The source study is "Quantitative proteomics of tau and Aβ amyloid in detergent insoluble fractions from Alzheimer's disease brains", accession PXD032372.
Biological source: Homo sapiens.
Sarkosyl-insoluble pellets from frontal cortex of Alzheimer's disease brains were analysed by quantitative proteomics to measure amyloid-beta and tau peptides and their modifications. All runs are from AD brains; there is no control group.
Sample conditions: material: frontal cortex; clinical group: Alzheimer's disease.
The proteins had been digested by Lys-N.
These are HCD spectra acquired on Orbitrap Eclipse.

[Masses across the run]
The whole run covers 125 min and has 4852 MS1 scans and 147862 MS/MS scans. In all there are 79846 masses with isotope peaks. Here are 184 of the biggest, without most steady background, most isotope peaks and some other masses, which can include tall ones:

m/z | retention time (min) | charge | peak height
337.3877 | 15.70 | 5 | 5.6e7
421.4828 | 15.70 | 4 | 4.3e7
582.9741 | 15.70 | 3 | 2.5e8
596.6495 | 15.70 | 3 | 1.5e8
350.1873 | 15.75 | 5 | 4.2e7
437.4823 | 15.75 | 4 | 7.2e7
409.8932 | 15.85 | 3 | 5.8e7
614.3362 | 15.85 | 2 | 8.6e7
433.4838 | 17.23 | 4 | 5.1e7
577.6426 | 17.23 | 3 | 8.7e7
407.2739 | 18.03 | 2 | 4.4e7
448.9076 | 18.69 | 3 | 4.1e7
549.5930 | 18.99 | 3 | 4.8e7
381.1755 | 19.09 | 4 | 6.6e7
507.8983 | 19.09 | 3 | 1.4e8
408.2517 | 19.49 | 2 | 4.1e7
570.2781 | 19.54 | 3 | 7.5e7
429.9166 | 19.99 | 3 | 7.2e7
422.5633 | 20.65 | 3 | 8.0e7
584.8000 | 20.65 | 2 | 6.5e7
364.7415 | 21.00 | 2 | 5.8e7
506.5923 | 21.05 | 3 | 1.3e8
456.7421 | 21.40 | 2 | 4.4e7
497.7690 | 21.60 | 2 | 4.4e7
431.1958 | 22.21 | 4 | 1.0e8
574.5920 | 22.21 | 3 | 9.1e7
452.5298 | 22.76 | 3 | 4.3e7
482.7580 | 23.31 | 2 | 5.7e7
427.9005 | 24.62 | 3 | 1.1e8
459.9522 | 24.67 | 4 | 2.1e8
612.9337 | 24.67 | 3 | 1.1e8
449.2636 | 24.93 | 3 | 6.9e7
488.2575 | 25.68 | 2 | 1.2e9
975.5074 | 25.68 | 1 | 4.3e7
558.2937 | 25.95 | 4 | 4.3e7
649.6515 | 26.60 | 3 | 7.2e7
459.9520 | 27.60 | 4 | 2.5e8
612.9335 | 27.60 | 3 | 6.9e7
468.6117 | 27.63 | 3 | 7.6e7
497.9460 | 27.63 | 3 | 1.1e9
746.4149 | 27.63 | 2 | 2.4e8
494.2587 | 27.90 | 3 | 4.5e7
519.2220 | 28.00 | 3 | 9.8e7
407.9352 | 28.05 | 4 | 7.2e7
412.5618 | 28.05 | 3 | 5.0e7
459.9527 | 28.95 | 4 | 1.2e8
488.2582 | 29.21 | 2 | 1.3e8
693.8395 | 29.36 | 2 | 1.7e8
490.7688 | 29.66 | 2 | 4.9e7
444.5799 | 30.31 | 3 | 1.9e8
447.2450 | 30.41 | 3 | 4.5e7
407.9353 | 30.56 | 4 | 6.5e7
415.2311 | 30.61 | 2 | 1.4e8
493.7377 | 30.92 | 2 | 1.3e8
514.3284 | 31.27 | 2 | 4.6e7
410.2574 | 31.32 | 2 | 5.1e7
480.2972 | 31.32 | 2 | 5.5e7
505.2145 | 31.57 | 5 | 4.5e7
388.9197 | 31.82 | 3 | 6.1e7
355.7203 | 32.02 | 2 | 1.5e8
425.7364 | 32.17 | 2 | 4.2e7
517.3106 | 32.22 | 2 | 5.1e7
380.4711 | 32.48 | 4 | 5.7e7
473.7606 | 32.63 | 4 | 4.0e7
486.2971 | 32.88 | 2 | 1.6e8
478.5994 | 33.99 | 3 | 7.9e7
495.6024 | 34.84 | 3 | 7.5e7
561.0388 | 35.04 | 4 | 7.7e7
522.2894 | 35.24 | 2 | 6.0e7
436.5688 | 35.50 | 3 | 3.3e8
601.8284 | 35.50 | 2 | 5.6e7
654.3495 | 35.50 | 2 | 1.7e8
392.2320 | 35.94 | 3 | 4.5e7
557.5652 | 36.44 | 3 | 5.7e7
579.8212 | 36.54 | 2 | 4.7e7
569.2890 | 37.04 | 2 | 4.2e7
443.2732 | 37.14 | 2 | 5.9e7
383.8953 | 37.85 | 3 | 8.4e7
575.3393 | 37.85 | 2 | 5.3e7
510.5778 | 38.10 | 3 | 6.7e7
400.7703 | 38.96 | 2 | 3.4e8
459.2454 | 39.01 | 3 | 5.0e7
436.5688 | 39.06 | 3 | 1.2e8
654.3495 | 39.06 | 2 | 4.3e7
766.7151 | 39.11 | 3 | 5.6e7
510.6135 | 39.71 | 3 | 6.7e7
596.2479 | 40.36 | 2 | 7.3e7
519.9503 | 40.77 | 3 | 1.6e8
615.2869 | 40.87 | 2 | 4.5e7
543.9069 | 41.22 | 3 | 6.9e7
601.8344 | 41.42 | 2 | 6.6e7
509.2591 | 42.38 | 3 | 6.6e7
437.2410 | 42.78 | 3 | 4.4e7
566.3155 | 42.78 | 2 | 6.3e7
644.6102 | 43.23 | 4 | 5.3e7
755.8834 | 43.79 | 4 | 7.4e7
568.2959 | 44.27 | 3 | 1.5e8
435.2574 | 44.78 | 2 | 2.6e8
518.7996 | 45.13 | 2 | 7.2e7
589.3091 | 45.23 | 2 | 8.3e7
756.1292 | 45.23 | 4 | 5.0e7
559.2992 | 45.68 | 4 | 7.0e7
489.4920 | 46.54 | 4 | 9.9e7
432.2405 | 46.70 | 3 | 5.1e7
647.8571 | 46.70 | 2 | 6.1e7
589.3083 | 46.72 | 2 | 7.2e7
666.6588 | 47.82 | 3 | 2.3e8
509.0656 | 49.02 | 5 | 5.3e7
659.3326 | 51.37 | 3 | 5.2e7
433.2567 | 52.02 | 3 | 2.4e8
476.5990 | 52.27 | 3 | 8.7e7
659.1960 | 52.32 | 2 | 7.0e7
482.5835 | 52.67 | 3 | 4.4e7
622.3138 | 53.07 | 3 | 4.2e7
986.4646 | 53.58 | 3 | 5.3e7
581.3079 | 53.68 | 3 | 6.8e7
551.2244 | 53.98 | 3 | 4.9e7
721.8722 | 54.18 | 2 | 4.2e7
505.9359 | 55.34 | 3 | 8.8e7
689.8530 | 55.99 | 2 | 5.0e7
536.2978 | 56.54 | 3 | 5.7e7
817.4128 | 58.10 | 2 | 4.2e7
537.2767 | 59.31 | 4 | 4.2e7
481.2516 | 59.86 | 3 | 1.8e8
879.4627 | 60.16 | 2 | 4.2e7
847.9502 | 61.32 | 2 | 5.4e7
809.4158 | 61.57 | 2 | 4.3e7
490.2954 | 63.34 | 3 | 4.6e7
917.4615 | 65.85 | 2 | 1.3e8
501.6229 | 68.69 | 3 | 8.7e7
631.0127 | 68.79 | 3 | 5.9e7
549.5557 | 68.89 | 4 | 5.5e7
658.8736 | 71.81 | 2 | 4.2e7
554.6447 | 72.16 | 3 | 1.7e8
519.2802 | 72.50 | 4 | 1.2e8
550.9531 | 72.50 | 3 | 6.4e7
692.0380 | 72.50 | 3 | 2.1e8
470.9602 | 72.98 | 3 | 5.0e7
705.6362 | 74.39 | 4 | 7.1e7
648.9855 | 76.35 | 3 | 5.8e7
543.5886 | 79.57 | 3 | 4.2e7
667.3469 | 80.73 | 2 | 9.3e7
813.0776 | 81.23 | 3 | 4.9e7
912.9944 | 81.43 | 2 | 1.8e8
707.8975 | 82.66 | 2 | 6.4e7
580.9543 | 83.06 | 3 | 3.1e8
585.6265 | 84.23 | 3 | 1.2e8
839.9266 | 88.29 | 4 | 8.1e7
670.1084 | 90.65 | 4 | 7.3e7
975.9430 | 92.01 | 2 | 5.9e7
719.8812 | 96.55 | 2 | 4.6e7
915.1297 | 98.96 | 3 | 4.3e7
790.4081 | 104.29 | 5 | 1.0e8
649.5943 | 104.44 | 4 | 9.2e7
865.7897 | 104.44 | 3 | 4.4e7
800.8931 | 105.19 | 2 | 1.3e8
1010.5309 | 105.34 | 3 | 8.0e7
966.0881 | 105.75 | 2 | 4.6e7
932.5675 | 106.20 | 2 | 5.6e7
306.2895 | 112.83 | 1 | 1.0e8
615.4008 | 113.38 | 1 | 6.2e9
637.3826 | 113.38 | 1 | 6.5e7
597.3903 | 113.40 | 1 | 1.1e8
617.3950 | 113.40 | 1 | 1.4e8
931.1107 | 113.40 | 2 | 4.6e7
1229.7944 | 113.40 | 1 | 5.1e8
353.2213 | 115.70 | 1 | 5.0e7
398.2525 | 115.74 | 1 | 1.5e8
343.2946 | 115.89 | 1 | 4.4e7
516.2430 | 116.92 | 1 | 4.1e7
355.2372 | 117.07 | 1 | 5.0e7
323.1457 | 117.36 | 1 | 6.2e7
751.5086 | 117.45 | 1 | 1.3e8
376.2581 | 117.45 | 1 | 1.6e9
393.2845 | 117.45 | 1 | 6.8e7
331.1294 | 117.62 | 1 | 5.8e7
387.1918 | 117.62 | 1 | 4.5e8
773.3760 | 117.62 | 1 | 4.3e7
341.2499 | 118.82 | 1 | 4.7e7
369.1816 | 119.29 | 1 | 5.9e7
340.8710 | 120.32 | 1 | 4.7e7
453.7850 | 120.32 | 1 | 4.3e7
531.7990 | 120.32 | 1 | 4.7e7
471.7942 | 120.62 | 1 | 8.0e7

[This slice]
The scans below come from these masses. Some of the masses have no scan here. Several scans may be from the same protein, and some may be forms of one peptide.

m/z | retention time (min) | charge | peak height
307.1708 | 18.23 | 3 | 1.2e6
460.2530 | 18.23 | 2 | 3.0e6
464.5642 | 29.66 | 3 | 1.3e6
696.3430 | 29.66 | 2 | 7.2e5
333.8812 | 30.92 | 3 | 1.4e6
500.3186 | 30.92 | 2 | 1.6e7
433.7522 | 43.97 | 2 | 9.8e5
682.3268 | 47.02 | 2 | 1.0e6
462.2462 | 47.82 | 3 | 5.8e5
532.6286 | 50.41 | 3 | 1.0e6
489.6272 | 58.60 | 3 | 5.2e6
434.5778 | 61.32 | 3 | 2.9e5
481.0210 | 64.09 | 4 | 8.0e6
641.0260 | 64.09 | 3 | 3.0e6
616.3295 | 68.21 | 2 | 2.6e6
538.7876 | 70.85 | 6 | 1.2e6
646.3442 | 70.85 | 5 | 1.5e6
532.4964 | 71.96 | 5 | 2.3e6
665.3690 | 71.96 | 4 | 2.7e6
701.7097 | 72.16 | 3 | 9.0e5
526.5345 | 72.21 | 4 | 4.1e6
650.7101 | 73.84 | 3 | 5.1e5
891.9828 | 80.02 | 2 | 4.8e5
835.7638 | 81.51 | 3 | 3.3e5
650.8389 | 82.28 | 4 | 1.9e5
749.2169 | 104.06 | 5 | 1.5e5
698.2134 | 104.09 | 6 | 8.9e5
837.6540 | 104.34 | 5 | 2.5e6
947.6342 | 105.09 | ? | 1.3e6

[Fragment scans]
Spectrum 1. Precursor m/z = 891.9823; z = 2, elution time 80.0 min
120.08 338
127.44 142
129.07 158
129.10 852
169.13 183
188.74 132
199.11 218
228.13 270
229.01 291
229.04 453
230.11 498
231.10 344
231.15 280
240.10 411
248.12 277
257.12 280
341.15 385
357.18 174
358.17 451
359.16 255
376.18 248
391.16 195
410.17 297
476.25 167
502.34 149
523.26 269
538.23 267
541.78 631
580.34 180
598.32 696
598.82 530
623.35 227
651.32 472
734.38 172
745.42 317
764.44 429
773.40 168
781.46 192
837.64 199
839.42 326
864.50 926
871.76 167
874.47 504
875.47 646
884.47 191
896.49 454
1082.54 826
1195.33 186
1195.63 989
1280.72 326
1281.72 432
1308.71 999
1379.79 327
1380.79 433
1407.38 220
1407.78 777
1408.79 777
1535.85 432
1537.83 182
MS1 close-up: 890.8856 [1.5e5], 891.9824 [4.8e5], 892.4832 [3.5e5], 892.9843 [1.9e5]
Matched peaks: {"y2 +QT": 248.12, "y3 +Q": 376.18, "b7": 781.46, "b8 +D": 896.49, "b10 +GE": 1082.54, "b10(2+)": 541.78, "b11 +L": 1195.63, "b11(2+)": 598.32, "b12 +L": 1308.71, "b13 +V": 1407.78, "b14 +Q": 1535.85, "y2-18": 230.11, "y2-17": 231.10, "y3-18": 358.17, "y3-17": 359.16, "b7-17": 764.44, "a2": 169.13, "a12": 1280.72, "a13": 1379.79, "a12 13C": 1281.72, "a13 13C": 1380.79, "b13 13C": 1408.79}
Proposed peptides:
  PVTRVLDDGELLVQQT (probable)

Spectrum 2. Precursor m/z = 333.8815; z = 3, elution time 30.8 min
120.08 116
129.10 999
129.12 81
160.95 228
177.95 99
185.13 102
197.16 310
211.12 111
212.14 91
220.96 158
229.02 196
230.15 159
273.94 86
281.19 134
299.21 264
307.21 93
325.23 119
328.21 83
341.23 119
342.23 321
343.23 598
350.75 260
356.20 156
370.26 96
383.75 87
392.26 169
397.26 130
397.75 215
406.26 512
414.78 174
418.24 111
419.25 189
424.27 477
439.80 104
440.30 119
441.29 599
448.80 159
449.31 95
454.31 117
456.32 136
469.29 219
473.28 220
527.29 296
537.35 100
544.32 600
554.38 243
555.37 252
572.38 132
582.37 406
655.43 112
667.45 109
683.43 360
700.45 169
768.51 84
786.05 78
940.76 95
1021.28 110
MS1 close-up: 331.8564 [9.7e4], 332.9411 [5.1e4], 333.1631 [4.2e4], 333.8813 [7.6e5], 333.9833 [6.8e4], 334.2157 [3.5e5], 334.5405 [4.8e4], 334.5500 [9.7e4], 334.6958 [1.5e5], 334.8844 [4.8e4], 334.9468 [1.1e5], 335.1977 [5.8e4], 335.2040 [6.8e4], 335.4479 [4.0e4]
Matched peaks: {"y4": 473.28, "y5 +A": 544.32, "b2 +KT": 230.15, "b3 +L": 343.23, "b4 +L": 456.32, "b6(2+) +AR": 342.23, "b7(2+) +Q": 406.26, "y5-17": 527.29, "b2-18": 212.14, "b3-18": 325.23, "b7-18(2+)": 397.26, "b7-17(2+)": 397.75, "p-17(3+)": 328.21, "LAR internal": 341.23, "ARQ internal": 356.20, "LLAR internal": 454.31, "LARQ internal": 469.29}
Proposed peptides:
  KTLLARQIG (confident)

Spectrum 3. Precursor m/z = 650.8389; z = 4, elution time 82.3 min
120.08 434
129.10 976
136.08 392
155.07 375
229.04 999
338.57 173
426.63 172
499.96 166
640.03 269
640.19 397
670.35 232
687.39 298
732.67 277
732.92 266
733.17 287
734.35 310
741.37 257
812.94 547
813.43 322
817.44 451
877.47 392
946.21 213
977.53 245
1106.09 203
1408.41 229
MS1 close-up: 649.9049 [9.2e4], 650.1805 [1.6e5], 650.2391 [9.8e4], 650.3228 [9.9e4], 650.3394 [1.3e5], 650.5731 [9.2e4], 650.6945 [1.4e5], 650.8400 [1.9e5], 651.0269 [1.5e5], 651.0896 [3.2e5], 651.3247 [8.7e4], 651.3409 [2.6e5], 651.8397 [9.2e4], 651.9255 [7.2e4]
Matched peaks: {"y5": 670.35, "y6 +A": 741.37, "y15(2+)": 812.94, "y16(2+) +E": 877.47, "y21(2+)": 1106.09, "b7": 734.35, "Imm-F": 120.08}
Proposed peptides:
  KNFSGAELEGLVRAAQSTAMNRHI (probable)

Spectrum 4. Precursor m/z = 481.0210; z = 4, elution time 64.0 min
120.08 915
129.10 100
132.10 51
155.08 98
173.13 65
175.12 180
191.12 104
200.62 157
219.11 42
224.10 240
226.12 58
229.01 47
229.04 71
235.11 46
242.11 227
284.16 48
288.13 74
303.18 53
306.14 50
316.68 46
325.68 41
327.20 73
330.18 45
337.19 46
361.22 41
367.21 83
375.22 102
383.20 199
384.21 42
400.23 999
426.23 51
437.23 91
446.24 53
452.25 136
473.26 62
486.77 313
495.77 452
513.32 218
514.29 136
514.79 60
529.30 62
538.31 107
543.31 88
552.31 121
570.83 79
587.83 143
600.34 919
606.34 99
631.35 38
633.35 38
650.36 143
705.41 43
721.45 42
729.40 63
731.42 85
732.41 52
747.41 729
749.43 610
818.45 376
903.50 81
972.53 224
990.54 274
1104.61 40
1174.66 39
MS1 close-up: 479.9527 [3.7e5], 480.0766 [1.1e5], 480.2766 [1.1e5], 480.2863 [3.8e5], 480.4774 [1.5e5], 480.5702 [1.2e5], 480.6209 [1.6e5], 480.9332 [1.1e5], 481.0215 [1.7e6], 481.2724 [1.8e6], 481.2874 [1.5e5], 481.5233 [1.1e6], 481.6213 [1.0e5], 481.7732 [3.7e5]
Matched peaks: {"y1 +R": 175.12, "y2 +Q": 303.18, "y3 +P": 400.23, "y3(2+)": 200.62, "y4 +L": 513.32, "y5 +S": 600.34, "y6 +F": 747.41, "y7 +A": 818.45, "b3 +KTH": 367.21, "b6 +PSV": 650.36, "b6(2+)": 325.68, "b7 +V": 749.43, "b7(2+)": 375.22, "b9 +PG": 903.50, "b9(2+)": 452.25, "b10 +S": 990.54, "b10(2+)": 495.77, "b11(2+) +I": 552.31, "b12 +A": 1174.66, "b12(2+)": 587.83, "y3-17": 383.20, "b6-18(2+)": 316.68, "b7-18": 731.42, "b7-17": 732.41, "b10-18": 972.53, "b10-18(2+)": 486.77, "b11-18(2+)": 543.31, "PG internal": 155.08, "AF-28 internal": 191.12, "AF internal": 219.11, "PGS-18 internal": 224.10, "PQ internal": 226.12, "FS internal": 235.11, "PGS internal": 242.11, "PSV internal": 284.16, "AFS-18 internal": 288.13, "AFS internal": 306.14, "SLPQ internal": 426.23, "Imm-F": 120.08}
Proposed peptides:
  KTHPSVVPGSIAFSLPQR (confident)

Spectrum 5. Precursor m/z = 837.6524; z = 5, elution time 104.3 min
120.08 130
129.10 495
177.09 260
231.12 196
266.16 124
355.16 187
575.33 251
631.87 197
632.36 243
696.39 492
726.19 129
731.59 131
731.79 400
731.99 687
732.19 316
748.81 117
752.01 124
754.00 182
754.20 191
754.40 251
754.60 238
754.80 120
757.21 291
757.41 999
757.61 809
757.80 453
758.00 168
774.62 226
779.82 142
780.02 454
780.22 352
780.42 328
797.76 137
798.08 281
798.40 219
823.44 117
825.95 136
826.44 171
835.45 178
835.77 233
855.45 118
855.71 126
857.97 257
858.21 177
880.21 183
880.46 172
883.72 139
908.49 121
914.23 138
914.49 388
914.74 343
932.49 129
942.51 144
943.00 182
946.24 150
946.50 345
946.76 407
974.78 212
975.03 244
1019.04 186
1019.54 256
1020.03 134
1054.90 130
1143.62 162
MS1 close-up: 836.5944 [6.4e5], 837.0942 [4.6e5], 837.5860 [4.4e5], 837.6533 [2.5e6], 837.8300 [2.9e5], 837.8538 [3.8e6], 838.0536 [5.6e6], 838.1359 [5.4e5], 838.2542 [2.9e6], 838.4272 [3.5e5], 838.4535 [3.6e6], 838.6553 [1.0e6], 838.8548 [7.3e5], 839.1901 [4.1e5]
Matched peaks: {"y2 +TG": 177.09, "y7": 757.41, "b2 +KH": 266.16, "b10(2+)": 575.33, "b11(2+) +L": 631.87, "b12(2+) +E": 696.39, "Imm-F": 120.08}
Proposed peptides:
  KHVPRAVFVDLEPTVIDEIRNGPYRQLFHPEQLITG (possible)

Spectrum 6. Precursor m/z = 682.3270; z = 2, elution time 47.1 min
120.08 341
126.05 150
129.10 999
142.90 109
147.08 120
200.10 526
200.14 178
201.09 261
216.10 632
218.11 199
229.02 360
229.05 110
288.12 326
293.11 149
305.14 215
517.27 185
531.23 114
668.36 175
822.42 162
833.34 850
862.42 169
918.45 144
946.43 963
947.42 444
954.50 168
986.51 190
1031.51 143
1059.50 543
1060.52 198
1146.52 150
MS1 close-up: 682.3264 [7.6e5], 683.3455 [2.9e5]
Matched peaks: {"y2 +QA": 218.11, "y3 +S": 305.14, "b2 +KA": 200.14, "b7": 833.34, "b8 +L": 946.43, "b9 +L": 1059.50, "y2-18": 200.10, "y2-17": 201.09, "y3-17": 288.12, "y10-18": 1146.52, "a9": 1031.51}
Proposed peptides:
  KATQC[+57.0215]EDLLSQA (probable)

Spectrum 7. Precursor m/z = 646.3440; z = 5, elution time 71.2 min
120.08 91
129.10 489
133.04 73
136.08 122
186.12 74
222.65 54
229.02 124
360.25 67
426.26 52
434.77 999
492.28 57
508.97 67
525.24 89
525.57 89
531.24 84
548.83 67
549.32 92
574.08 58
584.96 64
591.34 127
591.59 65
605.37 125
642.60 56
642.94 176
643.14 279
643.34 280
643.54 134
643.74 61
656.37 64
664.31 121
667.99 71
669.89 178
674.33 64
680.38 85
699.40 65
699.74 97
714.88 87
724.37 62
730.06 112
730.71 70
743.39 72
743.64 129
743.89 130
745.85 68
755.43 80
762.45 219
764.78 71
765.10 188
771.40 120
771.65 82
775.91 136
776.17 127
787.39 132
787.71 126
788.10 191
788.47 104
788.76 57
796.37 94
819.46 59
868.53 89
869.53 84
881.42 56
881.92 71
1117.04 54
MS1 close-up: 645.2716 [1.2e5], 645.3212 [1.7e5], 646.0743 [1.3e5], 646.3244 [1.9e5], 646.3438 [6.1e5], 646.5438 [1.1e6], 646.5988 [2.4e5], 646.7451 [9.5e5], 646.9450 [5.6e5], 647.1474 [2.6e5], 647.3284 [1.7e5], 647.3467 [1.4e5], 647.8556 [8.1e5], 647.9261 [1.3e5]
Matched peaks: {"y3(2+) +RIR": 222.65, "y7": 868.53, "y7(2+)": 434.77, "y8(2+) +D": 492.28, "y9(2+) +I": 548.83, "y10(2+) +I": 605.37, "y11(2+) +E": 669.89, "y13(2+) +GK": 762.45, "b12(2+)": 664.31, "b13(2+) +Y": 745.85, "b14(2+) +T": 796.37, "b14(3+)": 531.24, "b16(2+) +IG": 881.42, "b21(3+)": 787.39, "y7-17(2+)": 426.26, "p-17(5+)": 642.94, "Imm-Y": 136.08, "p-17(5+) 13C": 643.14, "p-17(5+) 13C2": 643.34, "p-17(5+) 13C3": 643.54, "b16(2+) 13C": 881.92}
Proposed peptides:
  KEDAANNYARGHYTIGKEIIDPVLDRIR (probable)

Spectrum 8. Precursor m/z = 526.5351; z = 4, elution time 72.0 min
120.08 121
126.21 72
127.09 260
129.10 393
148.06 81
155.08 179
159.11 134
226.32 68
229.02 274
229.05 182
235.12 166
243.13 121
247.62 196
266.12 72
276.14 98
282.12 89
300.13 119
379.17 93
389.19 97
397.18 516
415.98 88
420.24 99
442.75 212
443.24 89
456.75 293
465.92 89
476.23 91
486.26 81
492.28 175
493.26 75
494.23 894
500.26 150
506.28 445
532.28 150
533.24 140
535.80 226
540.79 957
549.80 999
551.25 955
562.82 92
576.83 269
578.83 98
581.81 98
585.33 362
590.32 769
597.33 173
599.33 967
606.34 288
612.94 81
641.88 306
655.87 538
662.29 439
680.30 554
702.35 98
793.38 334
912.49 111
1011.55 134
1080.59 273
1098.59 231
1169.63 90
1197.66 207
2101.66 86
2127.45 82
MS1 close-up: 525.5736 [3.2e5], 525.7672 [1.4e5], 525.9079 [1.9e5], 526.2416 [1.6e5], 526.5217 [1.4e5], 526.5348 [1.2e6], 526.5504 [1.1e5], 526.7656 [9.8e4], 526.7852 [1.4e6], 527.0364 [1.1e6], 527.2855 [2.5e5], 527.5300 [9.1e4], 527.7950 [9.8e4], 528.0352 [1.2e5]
Matched peaks: {"y3 +HSG": 300.13, "y4 +P": 397.18, "y5 +P": 494.23, "y5(2+)": 247.62, "y6 +G": 551.25, "y6(2+)": 276.14, "y7 +E": 680.30, "y8 +L": 793.38, "b6": 702.35, "b8 +PL": 912.49, "b8(2+)": 456.75, "b9 +V": 1011.55, "b9(2+)": 506.28, "b10 +S": 1098.59, "b10(2+)": 549.80, "b11 +V": 1197.66, "b11(2+)": 599.33, "b12(2+) +L": 655.87, "y3-18": 282.12, "y4-18": 379.17, "y5-18": 476.23, "y6-18": 533.24, "y7-18": 662.29, "b10-18": 1080.59, "b10-18(2+)": 540.79, "b11-18(2+)": 590.32, "GP-28 internal": 127.09, "GP internal": 155.08, "PH internal": 235.12, "LE internal": 243.13, "GPPH internal": 389.19}
Proposed peptides:
  KNSDRTPLVSVLLEGPPHSG (confident)

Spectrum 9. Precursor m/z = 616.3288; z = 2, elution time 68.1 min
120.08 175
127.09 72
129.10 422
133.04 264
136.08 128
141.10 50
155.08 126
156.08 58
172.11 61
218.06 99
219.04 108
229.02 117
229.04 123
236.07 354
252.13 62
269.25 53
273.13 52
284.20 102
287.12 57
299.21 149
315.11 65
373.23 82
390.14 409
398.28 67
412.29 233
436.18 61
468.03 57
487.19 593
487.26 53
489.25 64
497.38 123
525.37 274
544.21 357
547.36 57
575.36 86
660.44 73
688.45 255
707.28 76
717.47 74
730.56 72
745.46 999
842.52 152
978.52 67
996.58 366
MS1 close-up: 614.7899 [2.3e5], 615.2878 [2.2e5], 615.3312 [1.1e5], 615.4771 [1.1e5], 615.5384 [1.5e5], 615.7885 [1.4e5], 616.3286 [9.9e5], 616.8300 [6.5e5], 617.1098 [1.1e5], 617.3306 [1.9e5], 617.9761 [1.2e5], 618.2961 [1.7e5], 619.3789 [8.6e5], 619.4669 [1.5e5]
Matched peaks: {"y2 +C[+57.0215]G": 236.07, "y4 +PG": 390.14, "y5 +P": 487.19, "y6 +G": 544.21, "y7 +Y": 707.28, "b3 +KGI": 299.21, "b4 +L": 412.29, "b5 +L": 525.37, "b7 +YG": 745.46, "b7(2+)": 373.23, "b8 +P": 842.52, "b10 +PG": 996.58, "y2-18": 218.06, "a5": 497.38, "a7": 717.47, "GP-28 internal": 127.09, "GP internal": 155.08, "GPP internal": 252.13, "GIL internal": 284.20, "PGC[+57.0215] internal": 315.11, "Imm-C(cam)": 133.04, "Imm-Y": 136.08}
Proposed peptides:
  KGILLYGPPGC[+57.0215]G (confident)

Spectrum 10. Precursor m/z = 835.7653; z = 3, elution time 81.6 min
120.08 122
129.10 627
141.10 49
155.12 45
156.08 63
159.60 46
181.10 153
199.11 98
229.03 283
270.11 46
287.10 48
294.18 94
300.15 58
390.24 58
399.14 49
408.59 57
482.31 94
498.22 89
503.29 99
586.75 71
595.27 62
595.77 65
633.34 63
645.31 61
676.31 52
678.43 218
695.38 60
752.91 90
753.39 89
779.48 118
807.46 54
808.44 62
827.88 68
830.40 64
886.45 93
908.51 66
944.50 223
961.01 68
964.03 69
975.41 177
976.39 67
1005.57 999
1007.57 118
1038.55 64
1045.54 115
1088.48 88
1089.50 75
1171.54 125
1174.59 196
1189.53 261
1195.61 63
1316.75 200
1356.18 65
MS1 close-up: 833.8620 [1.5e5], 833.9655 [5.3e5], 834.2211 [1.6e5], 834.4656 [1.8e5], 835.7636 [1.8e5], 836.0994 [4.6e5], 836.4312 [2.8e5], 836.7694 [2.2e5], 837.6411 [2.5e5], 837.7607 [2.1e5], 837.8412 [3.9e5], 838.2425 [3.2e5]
Matched peaks: {"y4": 482.31, "y6 +PV": 678.43, "y7 +T": 779.48, "y7(2+)": 390.24, "y8 +E": 908.51, "y9 +P": 1005.57, "y9(2+)": 503.29, "y12 +PTL": 1316.75, "b9": 975.41, "b10 +L": 1088.48, "b11 +T": 1189.53, "b11(2+)": 595.27, "b2-18(2+)": 120.08, "b11-18": 1171.54, "b11-17(2+)": 586.75, "TP-18 internal": 181.10, "TP internal": 199.11, "PVP internal": 294.18, "TPT internal": 300.15, "b11(2+) 13C": 595.77}
Proposed peptides:
  KQASEDSNDLTPTLPETPVPLPR (probable)

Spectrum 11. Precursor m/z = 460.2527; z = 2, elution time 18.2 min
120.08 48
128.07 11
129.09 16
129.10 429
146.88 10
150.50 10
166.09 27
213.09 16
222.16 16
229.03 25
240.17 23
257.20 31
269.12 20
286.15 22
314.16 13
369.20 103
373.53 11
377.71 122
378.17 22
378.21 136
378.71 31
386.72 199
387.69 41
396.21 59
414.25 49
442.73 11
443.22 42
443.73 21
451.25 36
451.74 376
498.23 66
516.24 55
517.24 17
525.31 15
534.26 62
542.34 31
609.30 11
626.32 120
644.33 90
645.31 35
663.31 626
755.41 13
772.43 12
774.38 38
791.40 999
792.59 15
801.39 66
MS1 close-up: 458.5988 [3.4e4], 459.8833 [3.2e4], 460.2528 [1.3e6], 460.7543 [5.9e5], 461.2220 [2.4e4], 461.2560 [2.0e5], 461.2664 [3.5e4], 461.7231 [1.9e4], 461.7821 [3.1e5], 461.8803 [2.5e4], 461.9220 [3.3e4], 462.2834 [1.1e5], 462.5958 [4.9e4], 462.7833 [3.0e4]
Matched peaks: {"y1 +F": 166.09, "y3 +PD": 378.17, "y4 +R": 534.26, "y5 +E": 663.31, "y6 +K": 791.40, "y6(2+)": 396.21, "b2 +KK": 257.20, "b4 +ER": 542.34, "b6(2+) +PD": 377.71, "y4-17": 517.24, "y6-17": 774.38, "y6-17(2+)": 387.69, "b2-17": 240.17, "b4-17": 525.31, "b6-17(2+)": 369.20, "p-18(2+)": 451.25, "p-17(2+)": 451.74, "PD internal": 213.09, "ER internal": 286.15, "KER internal": 414.25, "ERPD internal": 498.23, "Imm-F": 120.08}
Proposed peptides:
  KKERPDF (confident)

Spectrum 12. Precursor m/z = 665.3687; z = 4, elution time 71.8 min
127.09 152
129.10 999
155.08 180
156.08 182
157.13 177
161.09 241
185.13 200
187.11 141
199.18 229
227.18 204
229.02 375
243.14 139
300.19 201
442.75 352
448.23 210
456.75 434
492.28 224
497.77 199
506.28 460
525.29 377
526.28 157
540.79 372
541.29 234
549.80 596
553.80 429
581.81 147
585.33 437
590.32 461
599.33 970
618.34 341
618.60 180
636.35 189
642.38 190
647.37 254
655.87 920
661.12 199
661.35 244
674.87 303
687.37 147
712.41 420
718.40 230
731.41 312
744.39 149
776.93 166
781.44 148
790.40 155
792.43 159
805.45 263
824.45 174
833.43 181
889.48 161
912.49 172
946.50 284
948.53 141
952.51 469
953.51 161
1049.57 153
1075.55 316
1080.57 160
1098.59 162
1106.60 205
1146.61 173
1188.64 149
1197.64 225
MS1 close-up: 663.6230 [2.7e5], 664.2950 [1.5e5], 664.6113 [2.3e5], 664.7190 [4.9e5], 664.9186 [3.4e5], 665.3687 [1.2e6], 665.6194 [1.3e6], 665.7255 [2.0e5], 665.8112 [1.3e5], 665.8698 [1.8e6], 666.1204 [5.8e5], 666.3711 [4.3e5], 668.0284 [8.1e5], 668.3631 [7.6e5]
Compared with scan 8, this peptide measures about 555.33 Da heavier. Recurring here: scan 8's b8, b8(2+), b9(2+), b10, b10(2+), b11, b11(2+) and b12(2+). Shifted by that mass, divided by the ion's charge: that scan's y4 to 952.51 (y10 here), y5 to 1049.57 (y11 here), y5(2+) to 525.29 (y11(2+) here), y6 to 1106.60 (y12 here), y6(2+) to 553.80 (y12(2+) here).
Matched peaks: {"y2 +AA": 161.09, "y8": 718.40, "y10 +PH": 952.51, "y11 +P": 1049.57, "y11(2+)": 525.29, "y12 +G": 1106.60, "y12(2+)": 553.80, "y14(2+) +LE": 674.87, "y15(2+) +L": 731.41, "y17(2+) +SV": 824.45, "b8": 912.49, "b8(2+)": 456.75, "b9(2+) +V": 506.28, "b10 +S": 1098.59, "b10(2+)": 549.80, "b11 +V": 1197.64, "b11(2+)": 599.33, "b12(2+) +L": 655.87, "b13(2+) +L": 712.41, "b14(2+) +E": 776.93, "b15(2+) +G": 805.45, "b8-17(2+)": 448.23, "b9-17(2+)": 497.77, "b10-18": 1080.57, "b10-18(2+)": 540.79, "b10-17(2+)": 541.29, "b11-18(2+)": 590.32, "b12-17(2+)": 647.37, "p-17(4+)": 661.12, "GP-28 internal": 127.09, "GP internal": 155.08, "AL-28 internal": 157.13, "AL internal": 185.13, "VS internal": 187.11, "LL-28 internal": 199.18, "LL internal": 227.18, "LE internal": 243.14, "LVS internal": 300.19}
Proposed peptides:
  KNSDRTPLVSVLLEGPPHSGKTALAA (probable)

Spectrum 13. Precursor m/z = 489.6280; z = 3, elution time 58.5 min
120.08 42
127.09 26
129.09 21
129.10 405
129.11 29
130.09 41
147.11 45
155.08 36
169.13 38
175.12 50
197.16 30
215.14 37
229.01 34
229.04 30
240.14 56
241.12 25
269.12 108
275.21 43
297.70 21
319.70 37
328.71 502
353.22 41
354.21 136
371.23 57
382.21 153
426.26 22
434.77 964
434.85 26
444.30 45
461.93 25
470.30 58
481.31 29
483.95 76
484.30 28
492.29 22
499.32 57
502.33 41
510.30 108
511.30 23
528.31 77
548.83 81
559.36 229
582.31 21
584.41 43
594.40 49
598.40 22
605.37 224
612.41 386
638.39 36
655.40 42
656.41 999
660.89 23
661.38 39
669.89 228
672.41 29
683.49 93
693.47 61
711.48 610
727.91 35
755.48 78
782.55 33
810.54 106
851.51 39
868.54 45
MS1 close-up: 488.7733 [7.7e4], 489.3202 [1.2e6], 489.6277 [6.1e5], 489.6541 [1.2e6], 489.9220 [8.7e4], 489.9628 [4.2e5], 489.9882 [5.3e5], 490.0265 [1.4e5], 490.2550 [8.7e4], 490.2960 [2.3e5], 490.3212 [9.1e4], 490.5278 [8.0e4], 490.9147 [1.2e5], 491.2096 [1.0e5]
Against scan 7, the neutral mass is about 1760.82 Da lighter. Recurring here: scan 7's y7, y7(2+), y8(2+), y9(2+), y10(2+) and y11(2+).
Matched peaks: {"y1 +R": 175.12, "y3 +RI": 444.30, "y5 +LD": 672.41, "y7 +PV": 868.54, "y7(2+)": 434.77, "y8(2+) +D": 492.29, "y9(2+) +I": 548.83, "y10(2+) +I": 605.37, "y11(2+) +E": 669.89, "b3 +KEI": 371.23, "y7-17": 851.51, "y7-17(2+)": 426.26, "y11-18(2+)": 660.89, "y11-17(2+)": 661.38, "b2-18": 240.14, "b2-17": 241.12, "b3-18": 353.22, "b5-17": 582.31, "p-17(3+)": 483.95, "Imm-R": 129.11}
Proposed peptides:
  KEIIDPVLDRIR (confident)
Probable co-eluting peptide: KLGLSLVVPGGGIKK (3+), giving y1 147.11, y2 275.21, b5 499.32, y5 502.33, y6 559.36, b6 612.41, y7 656.41, b7 711.48, y8 755.48

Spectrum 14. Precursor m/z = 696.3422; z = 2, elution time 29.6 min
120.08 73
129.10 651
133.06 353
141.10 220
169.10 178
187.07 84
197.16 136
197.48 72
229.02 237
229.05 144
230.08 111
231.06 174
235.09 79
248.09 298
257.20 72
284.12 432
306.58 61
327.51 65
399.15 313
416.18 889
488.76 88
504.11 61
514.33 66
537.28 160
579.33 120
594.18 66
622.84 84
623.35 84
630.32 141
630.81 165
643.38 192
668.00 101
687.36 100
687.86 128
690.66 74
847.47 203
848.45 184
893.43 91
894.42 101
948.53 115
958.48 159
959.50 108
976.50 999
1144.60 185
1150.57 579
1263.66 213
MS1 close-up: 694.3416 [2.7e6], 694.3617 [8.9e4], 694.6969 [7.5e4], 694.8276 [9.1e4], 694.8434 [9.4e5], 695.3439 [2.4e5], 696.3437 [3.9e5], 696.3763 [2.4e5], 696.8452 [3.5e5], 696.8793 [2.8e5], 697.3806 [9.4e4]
Matched peaks: {"y1 +N": 133.06, "y2 +D": 248.09, "y4 +PA": 416.18, "b2 +KK": 257.20, "b5 +GTV": 514.33, "b6 +E": 643.38, "b8 +GF": 847.47, "b9 +E": 976.50, "b9(2+)": 488.76, "b10(2+) +P": 537.28, "b11 +A": 1144.60, "b12(2+) +D": 630.32, "y2-18": 230.08, "y2-17": 231.06, "y4-17": 399.15, "b9-18": 958.48, "PA-28 internal": 141.10, "PA internal": 169.10, "EG internal": 187.07, "PAD internal": 284.12, "Imm-F": 120.08}
Proposed peptides:
  KKGTVEGFEPADN (confident)

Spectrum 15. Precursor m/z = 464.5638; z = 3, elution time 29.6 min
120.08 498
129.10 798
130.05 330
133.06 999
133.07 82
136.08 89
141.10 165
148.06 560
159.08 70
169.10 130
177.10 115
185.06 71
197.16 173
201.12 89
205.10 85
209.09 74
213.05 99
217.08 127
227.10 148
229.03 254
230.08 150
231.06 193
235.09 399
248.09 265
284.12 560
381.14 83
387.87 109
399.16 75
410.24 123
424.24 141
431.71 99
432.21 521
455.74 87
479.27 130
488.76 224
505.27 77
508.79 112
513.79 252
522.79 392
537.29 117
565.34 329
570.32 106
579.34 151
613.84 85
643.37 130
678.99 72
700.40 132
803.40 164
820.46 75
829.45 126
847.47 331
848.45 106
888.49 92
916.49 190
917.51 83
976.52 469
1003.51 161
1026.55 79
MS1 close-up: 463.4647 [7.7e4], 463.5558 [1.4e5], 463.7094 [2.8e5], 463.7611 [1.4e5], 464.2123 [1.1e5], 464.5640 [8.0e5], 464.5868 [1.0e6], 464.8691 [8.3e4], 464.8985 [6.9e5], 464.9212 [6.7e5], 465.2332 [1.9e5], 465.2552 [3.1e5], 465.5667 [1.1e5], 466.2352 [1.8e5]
The same neutral mass as scan 14, at another charge and at about the same time. Shared peaks include that scan's b6, b8, b9, b9(2+), b10(2+), y1 and y2.
Matched peaks: {"y1 +N": 133.06, "y2 +D": 248.09, "b2(2+) +KK": 129.10, "b6": 643.37, "b7 +G": 700.40, "b8 +F": 847.47, "b8(2+)": 424.24, "b9 +E": 976.52, "b9(2+)": 488.76, "b10(2+) +P": 537.29, "y2-18": 230.08, "y2-17": 231.06, "y4-17": 399.16, "b8-18": 829.45, "PAD internal": 284.12, "Imm-F": 120.08}
Proposed peptides:
  KKGTVEGFEPADN (confident)

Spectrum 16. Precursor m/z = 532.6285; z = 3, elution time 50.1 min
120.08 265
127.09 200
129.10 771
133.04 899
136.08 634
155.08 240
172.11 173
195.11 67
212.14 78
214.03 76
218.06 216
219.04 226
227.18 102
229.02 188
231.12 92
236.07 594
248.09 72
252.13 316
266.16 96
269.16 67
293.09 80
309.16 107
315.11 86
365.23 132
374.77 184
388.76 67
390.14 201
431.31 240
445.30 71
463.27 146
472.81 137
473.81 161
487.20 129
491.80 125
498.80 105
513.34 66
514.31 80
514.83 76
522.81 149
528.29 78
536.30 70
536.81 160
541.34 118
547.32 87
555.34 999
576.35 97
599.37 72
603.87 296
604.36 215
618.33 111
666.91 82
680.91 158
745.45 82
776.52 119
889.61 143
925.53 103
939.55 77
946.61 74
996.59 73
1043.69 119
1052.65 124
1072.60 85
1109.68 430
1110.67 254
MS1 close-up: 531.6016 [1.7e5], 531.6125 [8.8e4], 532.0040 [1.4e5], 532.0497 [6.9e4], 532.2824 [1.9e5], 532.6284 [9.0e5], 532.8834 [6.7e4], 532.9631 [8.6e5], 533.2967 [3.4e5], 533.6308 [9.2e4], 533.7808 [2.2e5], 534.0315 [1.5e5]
Compared with scan 9, this peptide measures about 364.22 Da heavier. Shared peaks include scan 9's y2, y4 and y5. Moved by the same mass, divided by the ion's charge: scan 9's b4 to 776.52 (b7 here), b5 to 889.61 (b8 here), b7 to 1109.68 (b10 here), b7(2+) to 555.34 (b10(2+) here).
Matched peaks: {"y2 +C[+57.0215]G": 236.07, "y3 +G": 293.09, "y4 +P": 390.14, "y5 +P": 487.20, "b2 +KH": 266.16, "b3 +V": 365.23, "b7": 776.52, "b7(2+)": 388.76, "b8 +L": 889.61, "b8(2+)": 445.30, "b9 +Y": 1052.65, "b10 +G": 1109.68, "b10(2+)": 555.34, "b11(2+) +P": 603.87, "b13(2+) +PG": 680.91, "y2-18": 218.06, "GPP internal": 252.13, "PGC[+57.0215] internal": 315.11, "Imm-C(cam)": 133.04, "Imm-Y": 136.08}
Proposed peptides:
  KHVKGILLYGPPGC[+57.0215]G (confident)

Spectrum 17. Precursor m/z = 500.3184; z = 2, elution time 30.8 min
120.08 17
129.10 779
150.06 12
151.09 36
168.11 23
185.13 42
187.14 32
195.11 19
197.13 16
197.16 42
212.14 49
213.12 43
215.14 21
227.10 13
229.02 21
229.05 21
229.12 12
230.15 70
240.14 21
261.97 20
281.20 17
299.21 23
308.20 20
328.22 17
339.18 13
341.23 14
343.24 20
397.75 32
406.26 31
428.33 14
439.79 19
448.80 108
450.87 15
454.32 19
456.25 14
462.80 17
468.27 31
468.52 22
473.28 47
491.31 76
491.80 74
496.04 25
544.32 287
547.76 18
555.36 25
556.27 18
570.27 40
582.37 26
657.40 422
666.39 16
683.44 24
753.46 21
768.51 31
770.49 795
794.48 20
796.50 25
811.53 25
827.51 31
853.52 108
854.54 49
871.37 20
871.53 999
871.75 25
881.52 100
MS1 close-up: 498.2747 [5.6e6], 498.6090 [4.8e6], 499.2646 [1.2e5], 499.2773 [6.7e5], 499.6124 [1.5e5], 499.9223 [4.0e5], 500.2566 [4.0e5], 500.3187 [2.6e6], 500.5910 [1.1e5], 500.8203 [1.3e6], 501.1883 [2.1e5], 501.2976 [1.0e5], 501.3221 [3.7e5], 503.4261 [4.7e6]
The same neutral mass as scan 2, in a different charge state and at about the same time. Recurring here: that scan's b2, b3, b7(2+), y4 and y5.
Matched peaks: {"y4": 473.28, "y5 +A": 544.32, "y6 +L": 657.40, "y7 +L": 770.49, "y8 +T": 871.53, "b2 +KT": 230.15, "b3 +L": 343.24, "b7(2+)": 406.26, "b8(2+) +I": 462.80, "y7-17": 753.46, "y8-18": 853.52, "b2-18": 212.14, "b2-17": 213.12, "b7-17": 794.48, "b7-17(2+)": 397.75, "p-18(2+)": 491.31, "p-17(2+)": 491.80, "LA internal": 185.13, "TL-28 internal": 187.14, "TL-18 internal": 197.13, "TL internal": 215.14, "TLL internal": 328.22, "LAR internal": 341.23}
Proposed peptides:
  KTLLARQIG (confident)

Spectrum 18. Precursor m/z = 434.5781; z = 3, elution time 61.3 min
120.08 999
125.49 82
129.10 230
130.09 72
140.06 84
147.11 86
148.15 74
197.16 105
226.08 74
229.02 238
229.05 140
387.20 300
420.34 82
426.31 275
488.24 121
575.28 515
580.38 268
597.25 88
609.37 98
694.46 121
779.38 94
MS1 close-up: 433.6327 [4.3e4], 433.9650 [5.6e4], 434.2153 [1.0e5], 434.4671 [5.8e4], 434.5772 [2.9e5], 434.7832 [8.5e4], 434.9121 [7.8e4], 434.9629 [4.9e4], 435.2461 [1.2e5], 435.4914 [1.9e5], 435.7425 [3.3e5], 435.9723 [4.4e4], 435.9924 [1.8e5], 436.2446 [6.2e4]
Matched peaks: {"y3 +PRD": 387.20, "y4 +T": 488.24, "y5 +S": 575.28, "y7 +GF": 779.38, "b4": 426.31, "b6 +PG": 580.38, "Imm-F": 120.08}
Proposed peptides:
  KLALPGFSTPRD (confident)

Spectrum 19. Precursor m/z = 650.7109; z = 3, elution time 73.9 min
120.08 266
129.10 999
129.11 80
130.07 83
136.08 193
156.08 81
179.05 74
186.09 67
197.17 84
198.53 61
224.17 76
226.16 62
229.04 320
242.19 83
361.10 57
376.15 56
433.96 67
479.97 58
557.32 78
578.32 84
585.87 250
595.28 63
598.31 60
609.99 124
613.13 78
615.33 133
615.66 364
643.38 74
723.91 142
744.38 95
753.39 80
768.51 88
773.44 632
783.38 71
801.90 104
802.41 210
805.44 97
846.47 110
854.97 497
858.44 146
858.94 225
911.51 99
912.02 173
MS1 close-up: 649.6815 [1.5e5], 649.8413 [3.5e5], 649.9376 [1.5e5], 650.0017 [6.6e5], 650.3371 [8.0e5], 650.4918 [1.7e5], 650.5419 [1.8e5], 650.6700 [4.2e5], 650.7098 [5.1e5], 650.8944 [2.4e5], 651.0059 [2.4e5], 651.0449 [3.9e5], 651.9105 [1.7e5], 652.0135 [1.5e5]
Matched peaks: {"y10(2+)": 585.87, "y11(2+) +D": 643.38, "y13(2+) +PY": 773.44, "y14(2+) +Y": 854.97, "y15(2+) +I": 911.51, "b2 +KI": 242.19, "y14-17(2+)": 846.47, "b2-18": 224.17, "PYD internal": 376.15, "Imm-R": 129.11, "Imm-Y": 136.08}
Proposed peptides:
  KIYPYDSLIVTNRIRV (probable)

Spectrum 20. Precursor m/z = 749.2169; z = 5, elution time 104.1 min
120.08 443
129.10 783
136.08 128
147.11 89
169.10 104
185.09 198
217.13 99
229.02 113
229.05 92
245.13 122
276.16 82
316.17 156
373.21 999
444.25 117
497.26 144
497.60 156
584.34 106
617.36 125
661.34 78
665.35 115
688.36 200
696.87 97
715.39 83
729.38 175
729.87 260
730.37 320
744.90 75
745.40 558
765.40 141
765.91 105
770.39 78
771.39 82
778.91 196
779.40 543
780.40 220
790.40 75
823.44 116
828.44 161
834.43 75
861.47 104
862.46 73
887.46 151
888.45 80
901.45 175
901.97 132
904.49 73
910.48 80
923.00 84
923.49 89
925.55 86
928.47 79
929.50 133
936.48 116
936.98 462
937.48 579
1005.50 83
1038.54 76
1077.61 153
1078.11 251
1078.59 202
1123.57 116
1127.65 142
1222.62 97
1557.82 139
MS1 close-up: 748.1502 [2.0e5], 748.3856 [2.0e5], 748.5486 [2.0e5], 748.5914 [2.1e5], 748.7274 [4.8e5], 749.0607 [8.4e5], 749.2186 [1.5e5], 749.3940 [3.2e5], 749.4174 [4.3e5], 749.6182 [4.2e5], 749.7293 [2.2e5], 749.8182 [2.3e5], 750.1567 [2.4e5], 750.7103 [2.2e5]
Matched peaks: {"y1 +K": 147.11, "y8": 861.47, "y10 +DF": 1123.57, "y11 +V": 1222.62, "y12(2+) +V": 661.34, "y13(2+) +A": 696.87, "y14(2+) +P": 745.40, "y14(3+)": 497.26, "y16(2+) +GV": 823.44, "y26(3+)": 929.50, "b5": 584.34, "b19(2+)": 1077.61, "y1-18": 129.10, "y13-17(2+)": 688.36, "Imm-F": 120.08, "y14(3+) 13C": 497.60, "b19(2+) 13C": 1078.11}
Proposed peptides:
  KNIEVPFKPARVILQDFTGVPAVVDFAAMRDAVK (probable)

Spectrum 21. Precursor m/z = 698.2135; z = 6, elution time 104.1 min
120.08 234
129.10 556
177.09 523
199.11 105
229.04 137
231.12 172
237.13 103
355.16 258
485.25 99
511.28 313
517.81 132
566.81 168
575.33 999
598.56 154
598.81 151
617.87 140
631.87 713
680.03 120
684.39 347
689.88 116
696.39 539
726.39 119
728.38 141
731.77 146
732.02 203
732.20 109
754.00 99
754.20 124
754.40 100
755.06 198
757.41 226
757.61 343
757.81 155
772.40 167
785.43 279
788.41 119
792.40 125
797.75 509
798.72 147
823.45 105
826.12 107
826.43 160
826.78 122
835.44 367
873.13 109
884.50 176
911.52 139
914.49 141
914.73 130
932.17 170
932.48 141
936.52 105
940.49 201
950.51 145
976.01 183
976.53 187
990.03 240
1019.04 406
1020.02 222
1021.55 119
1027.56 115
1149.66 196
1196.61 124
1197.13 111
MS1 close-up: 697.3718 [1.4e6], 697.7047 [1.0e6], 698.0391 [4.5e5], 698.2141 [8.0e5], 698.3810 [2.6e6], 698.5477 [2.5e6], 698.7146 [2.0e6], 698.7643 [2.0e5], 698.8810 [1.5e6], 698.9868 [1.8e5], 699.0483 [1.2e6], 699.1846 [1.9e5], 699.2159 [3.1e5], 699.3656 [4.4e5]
Matched peaks: {"y2 +TG": 177.09, "y7": 757.41, "b9(2+)": 517.81, "b10 +D": 1149.66, "b10(2+)": 575.33, "b11(2+) +L": 631.87, "b12(2+) +E": 696.39, "b10-17(2+)": 566.81, "b17-17(2+)": 950.51, "PEQ internal": 355.16, "Imm-F": 120.08}
Proposed peptides:
  KHVPRAVFVDLEPTVIDEIRNGPYRQLFHPEQLITG (possible)

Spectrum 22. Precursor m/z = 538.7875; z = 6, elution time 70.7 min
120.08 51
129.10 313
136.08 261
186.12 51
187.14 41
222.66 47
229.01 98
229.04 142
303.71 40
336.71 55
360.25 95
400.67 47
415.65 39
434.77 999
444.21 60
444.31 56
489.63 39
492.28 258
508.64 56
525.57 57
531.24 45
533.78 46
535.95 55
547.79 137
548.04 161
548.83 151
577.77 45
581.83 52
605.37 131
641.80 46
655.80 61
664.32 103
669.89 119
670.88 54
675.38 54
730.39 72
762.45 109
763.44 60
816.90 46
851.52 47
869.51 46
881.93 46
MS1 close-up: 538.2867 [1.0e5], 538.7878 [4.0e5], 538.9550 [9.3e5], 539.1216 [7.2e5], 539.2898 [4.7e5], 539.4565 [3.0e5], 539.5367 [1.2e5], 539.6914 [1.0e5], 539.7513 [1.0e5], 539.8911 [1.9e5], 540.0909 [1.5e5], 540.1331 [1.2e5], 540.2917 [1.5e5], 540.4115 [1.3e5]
The same neutral mass as scan 7, in a different charge state and at about the same time. Shared peaks include scan 7's b14(3+), y3(2+), y7(2+), y8(2+), y9(2+), y10(2+), y11(2+) and y13(2+).
Matched peaks: {"y3 +RIR": 444.31, "y3(2+)": 222.66, "y5(2+) +LD": 336.71, "y7(2+) +PV": 434.77, "y8(2+) +D": 492.28, "y9(2+) +I": 548.83, "y10(2+) +I": 605.37, "y11(2+) +E": 669.89, "y13(2+) +GK": 762.45, "y13(3+)": 508.64, "y15(2+) +TI": 869.51, "b4": 444.21, "b14(3+)": 531.24, "y7-17": 851.52, "b12-17(2+)": 655.80, "p-17(6+)": 535.95, "GK internal": 186.12, "Imm-Y": 136.08}
Proposed peptides:
  KEDAANNYARGHYTIGKEIIDPVLDRIR (probable)

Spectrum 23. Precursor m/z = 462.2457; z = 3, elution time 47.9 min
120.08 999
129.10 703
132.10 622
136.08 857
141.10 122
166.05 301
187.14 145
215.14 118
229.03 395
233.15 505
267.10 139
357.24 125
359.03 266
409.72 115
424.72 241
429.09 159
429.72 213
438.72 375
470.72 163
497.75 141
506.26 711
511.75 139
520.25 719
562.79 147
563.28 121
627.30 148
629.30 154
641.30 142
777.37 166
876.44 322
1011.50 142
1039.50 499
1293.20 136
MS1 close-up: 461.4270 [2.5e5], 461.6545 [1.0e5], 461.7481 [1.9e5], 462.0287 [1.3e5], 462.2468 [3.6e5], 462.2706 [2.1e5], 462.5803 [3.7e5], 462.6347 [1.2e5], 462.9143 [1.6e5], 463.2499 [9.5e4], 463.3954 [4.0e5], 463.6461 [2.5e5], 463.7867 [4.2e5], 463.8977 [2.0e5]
Matched peaks: {"y1 +L": 132.10, "y2 +T": 233.15, "b7": 777.37, "b8 +V": 876.44, "b8(2+)": 438.72, "b9 +Y": 1039.50, "b9(2+)": 520.25, "y2-18": 215.14, "b8-18(2+)": 429.72, "Imm-Y": 136.08}
Proposed peptides:
  KC[+57.0215]RTSGSVYITL (probable)

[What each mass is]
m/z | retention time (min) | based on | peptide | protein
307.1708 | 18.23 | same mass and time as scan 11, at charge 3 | KKERPDF | NDUFA4
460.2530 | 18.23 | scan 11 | KKERPDF | NDUFA4
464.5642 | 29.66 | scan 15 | KKGTVEGFEPADN | SRP14
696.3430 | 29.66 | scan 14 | KKGTVEGFEPADN | SRP14
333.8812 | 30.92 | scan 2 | KTLLARQIG | NSF
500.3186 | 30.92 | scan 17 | KTLLARQIG | NSF
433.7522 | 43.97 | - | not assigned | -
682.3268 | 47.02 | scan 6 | KATQC[+57.0215]EDLLSQA | ASAP1
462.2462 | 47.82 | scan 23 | KC[+57.0215]RTSGSVYITL | SRP14
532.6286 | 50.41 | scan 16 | KHVKGILLYGPPGC[+57.0215]G | NSF
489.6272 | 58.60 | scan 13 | KEIIDPVLDRIR | TUBA4A
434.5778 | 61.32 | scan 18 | KLALPGFSTPRD | ASAP1
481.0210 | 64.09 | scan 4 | KTHPSVVPGSIAFSLPQR | NSF
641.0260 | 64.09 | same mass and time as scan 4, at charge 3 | KTHPSVVPGSIAFSLPQR | NSF
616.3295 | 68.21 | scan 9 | KGILLYGPPGC[+57.0215]G | NSF
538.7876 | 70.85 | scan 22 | KEDAANNYARGHYTIGKEIIDPVLDRIR | TUBA4A
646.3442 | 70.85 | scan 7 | KEDAANNYARGHYTIGKEIIDPVLDRIR | TUBA4A
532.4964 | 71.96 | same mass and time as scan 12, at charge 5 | KNSDRTPLVSVLLEGPPHSGKTALAA | NSF
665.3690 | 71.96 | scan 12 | KNSDRTPLVSVLLEGPPHSGKTALAA | NSF
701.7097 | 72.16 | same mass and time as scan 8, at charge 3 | KNSDRTPLVSVLLEGPPHSG | NSF
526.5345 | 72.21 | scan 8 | KNSDRTPLVSVLLEGPPHSG | NSF
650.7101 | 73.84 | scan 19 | KIYPYDSLIVTNRIRV | ABLIM2
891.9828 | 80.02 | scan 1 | PVTRVLDDGELLVQQT | NSF
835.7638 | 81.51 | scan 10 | KQASEDSNDLTPTLPETPVPLPR | ASAP1
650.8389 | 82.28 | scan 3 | KNFSGAELEGLVRAAQSTAMNRHI | NSF
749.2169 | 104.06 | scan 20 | KNIEVPFKPARVILQDFTGVPAVVDFAAMRDAVK | ACO1
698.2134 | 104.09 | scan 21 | KHVPRAVFVDLEPTVIDEIRNGPYRQLFHPEQLITG (uncertain) | TUBA4A, if the peptide is right
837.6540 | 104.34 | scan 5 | KHVPRAVFVDLEPTVIDEIRNGPYRQLFHPEQLITG (uncertain) | TUBA4A, if the peptide is right
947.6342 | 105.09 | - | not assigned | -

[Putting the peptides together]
- Scans 1, 2, 3, 4, 8, 9, 12, 16 and 17: 8 peptides of Vesicle-fusing ATPase (NSF, P46459). These scans cover residues 50-67, 251-274, 434-457 and 513-554 of its 744 residues.
- Scans 6, 10 and 18: 3 peptides of Arf-GAP with SH3 domain, ANK repeat and PH domain-containing protein 1 (ASAP1, Q9ULH1). These scans cover residues 681-692, 750-761 and 1038-1060 of its 1129 residues.
- Scans 7, 13 and 22: 2 peptides of Tubulin alpha-4A chain (TUBA4A, P68366). These scans cover residues 96-123 of its 448 residues. Scans 5 and 21 may belong here too.
- Scans 14, 15 and 23: 2 peptides of Signal recognition particle 14 kDa protein (SRP14, P37108). These scans cover residues 19-30 and 42-54 of its 136 residues.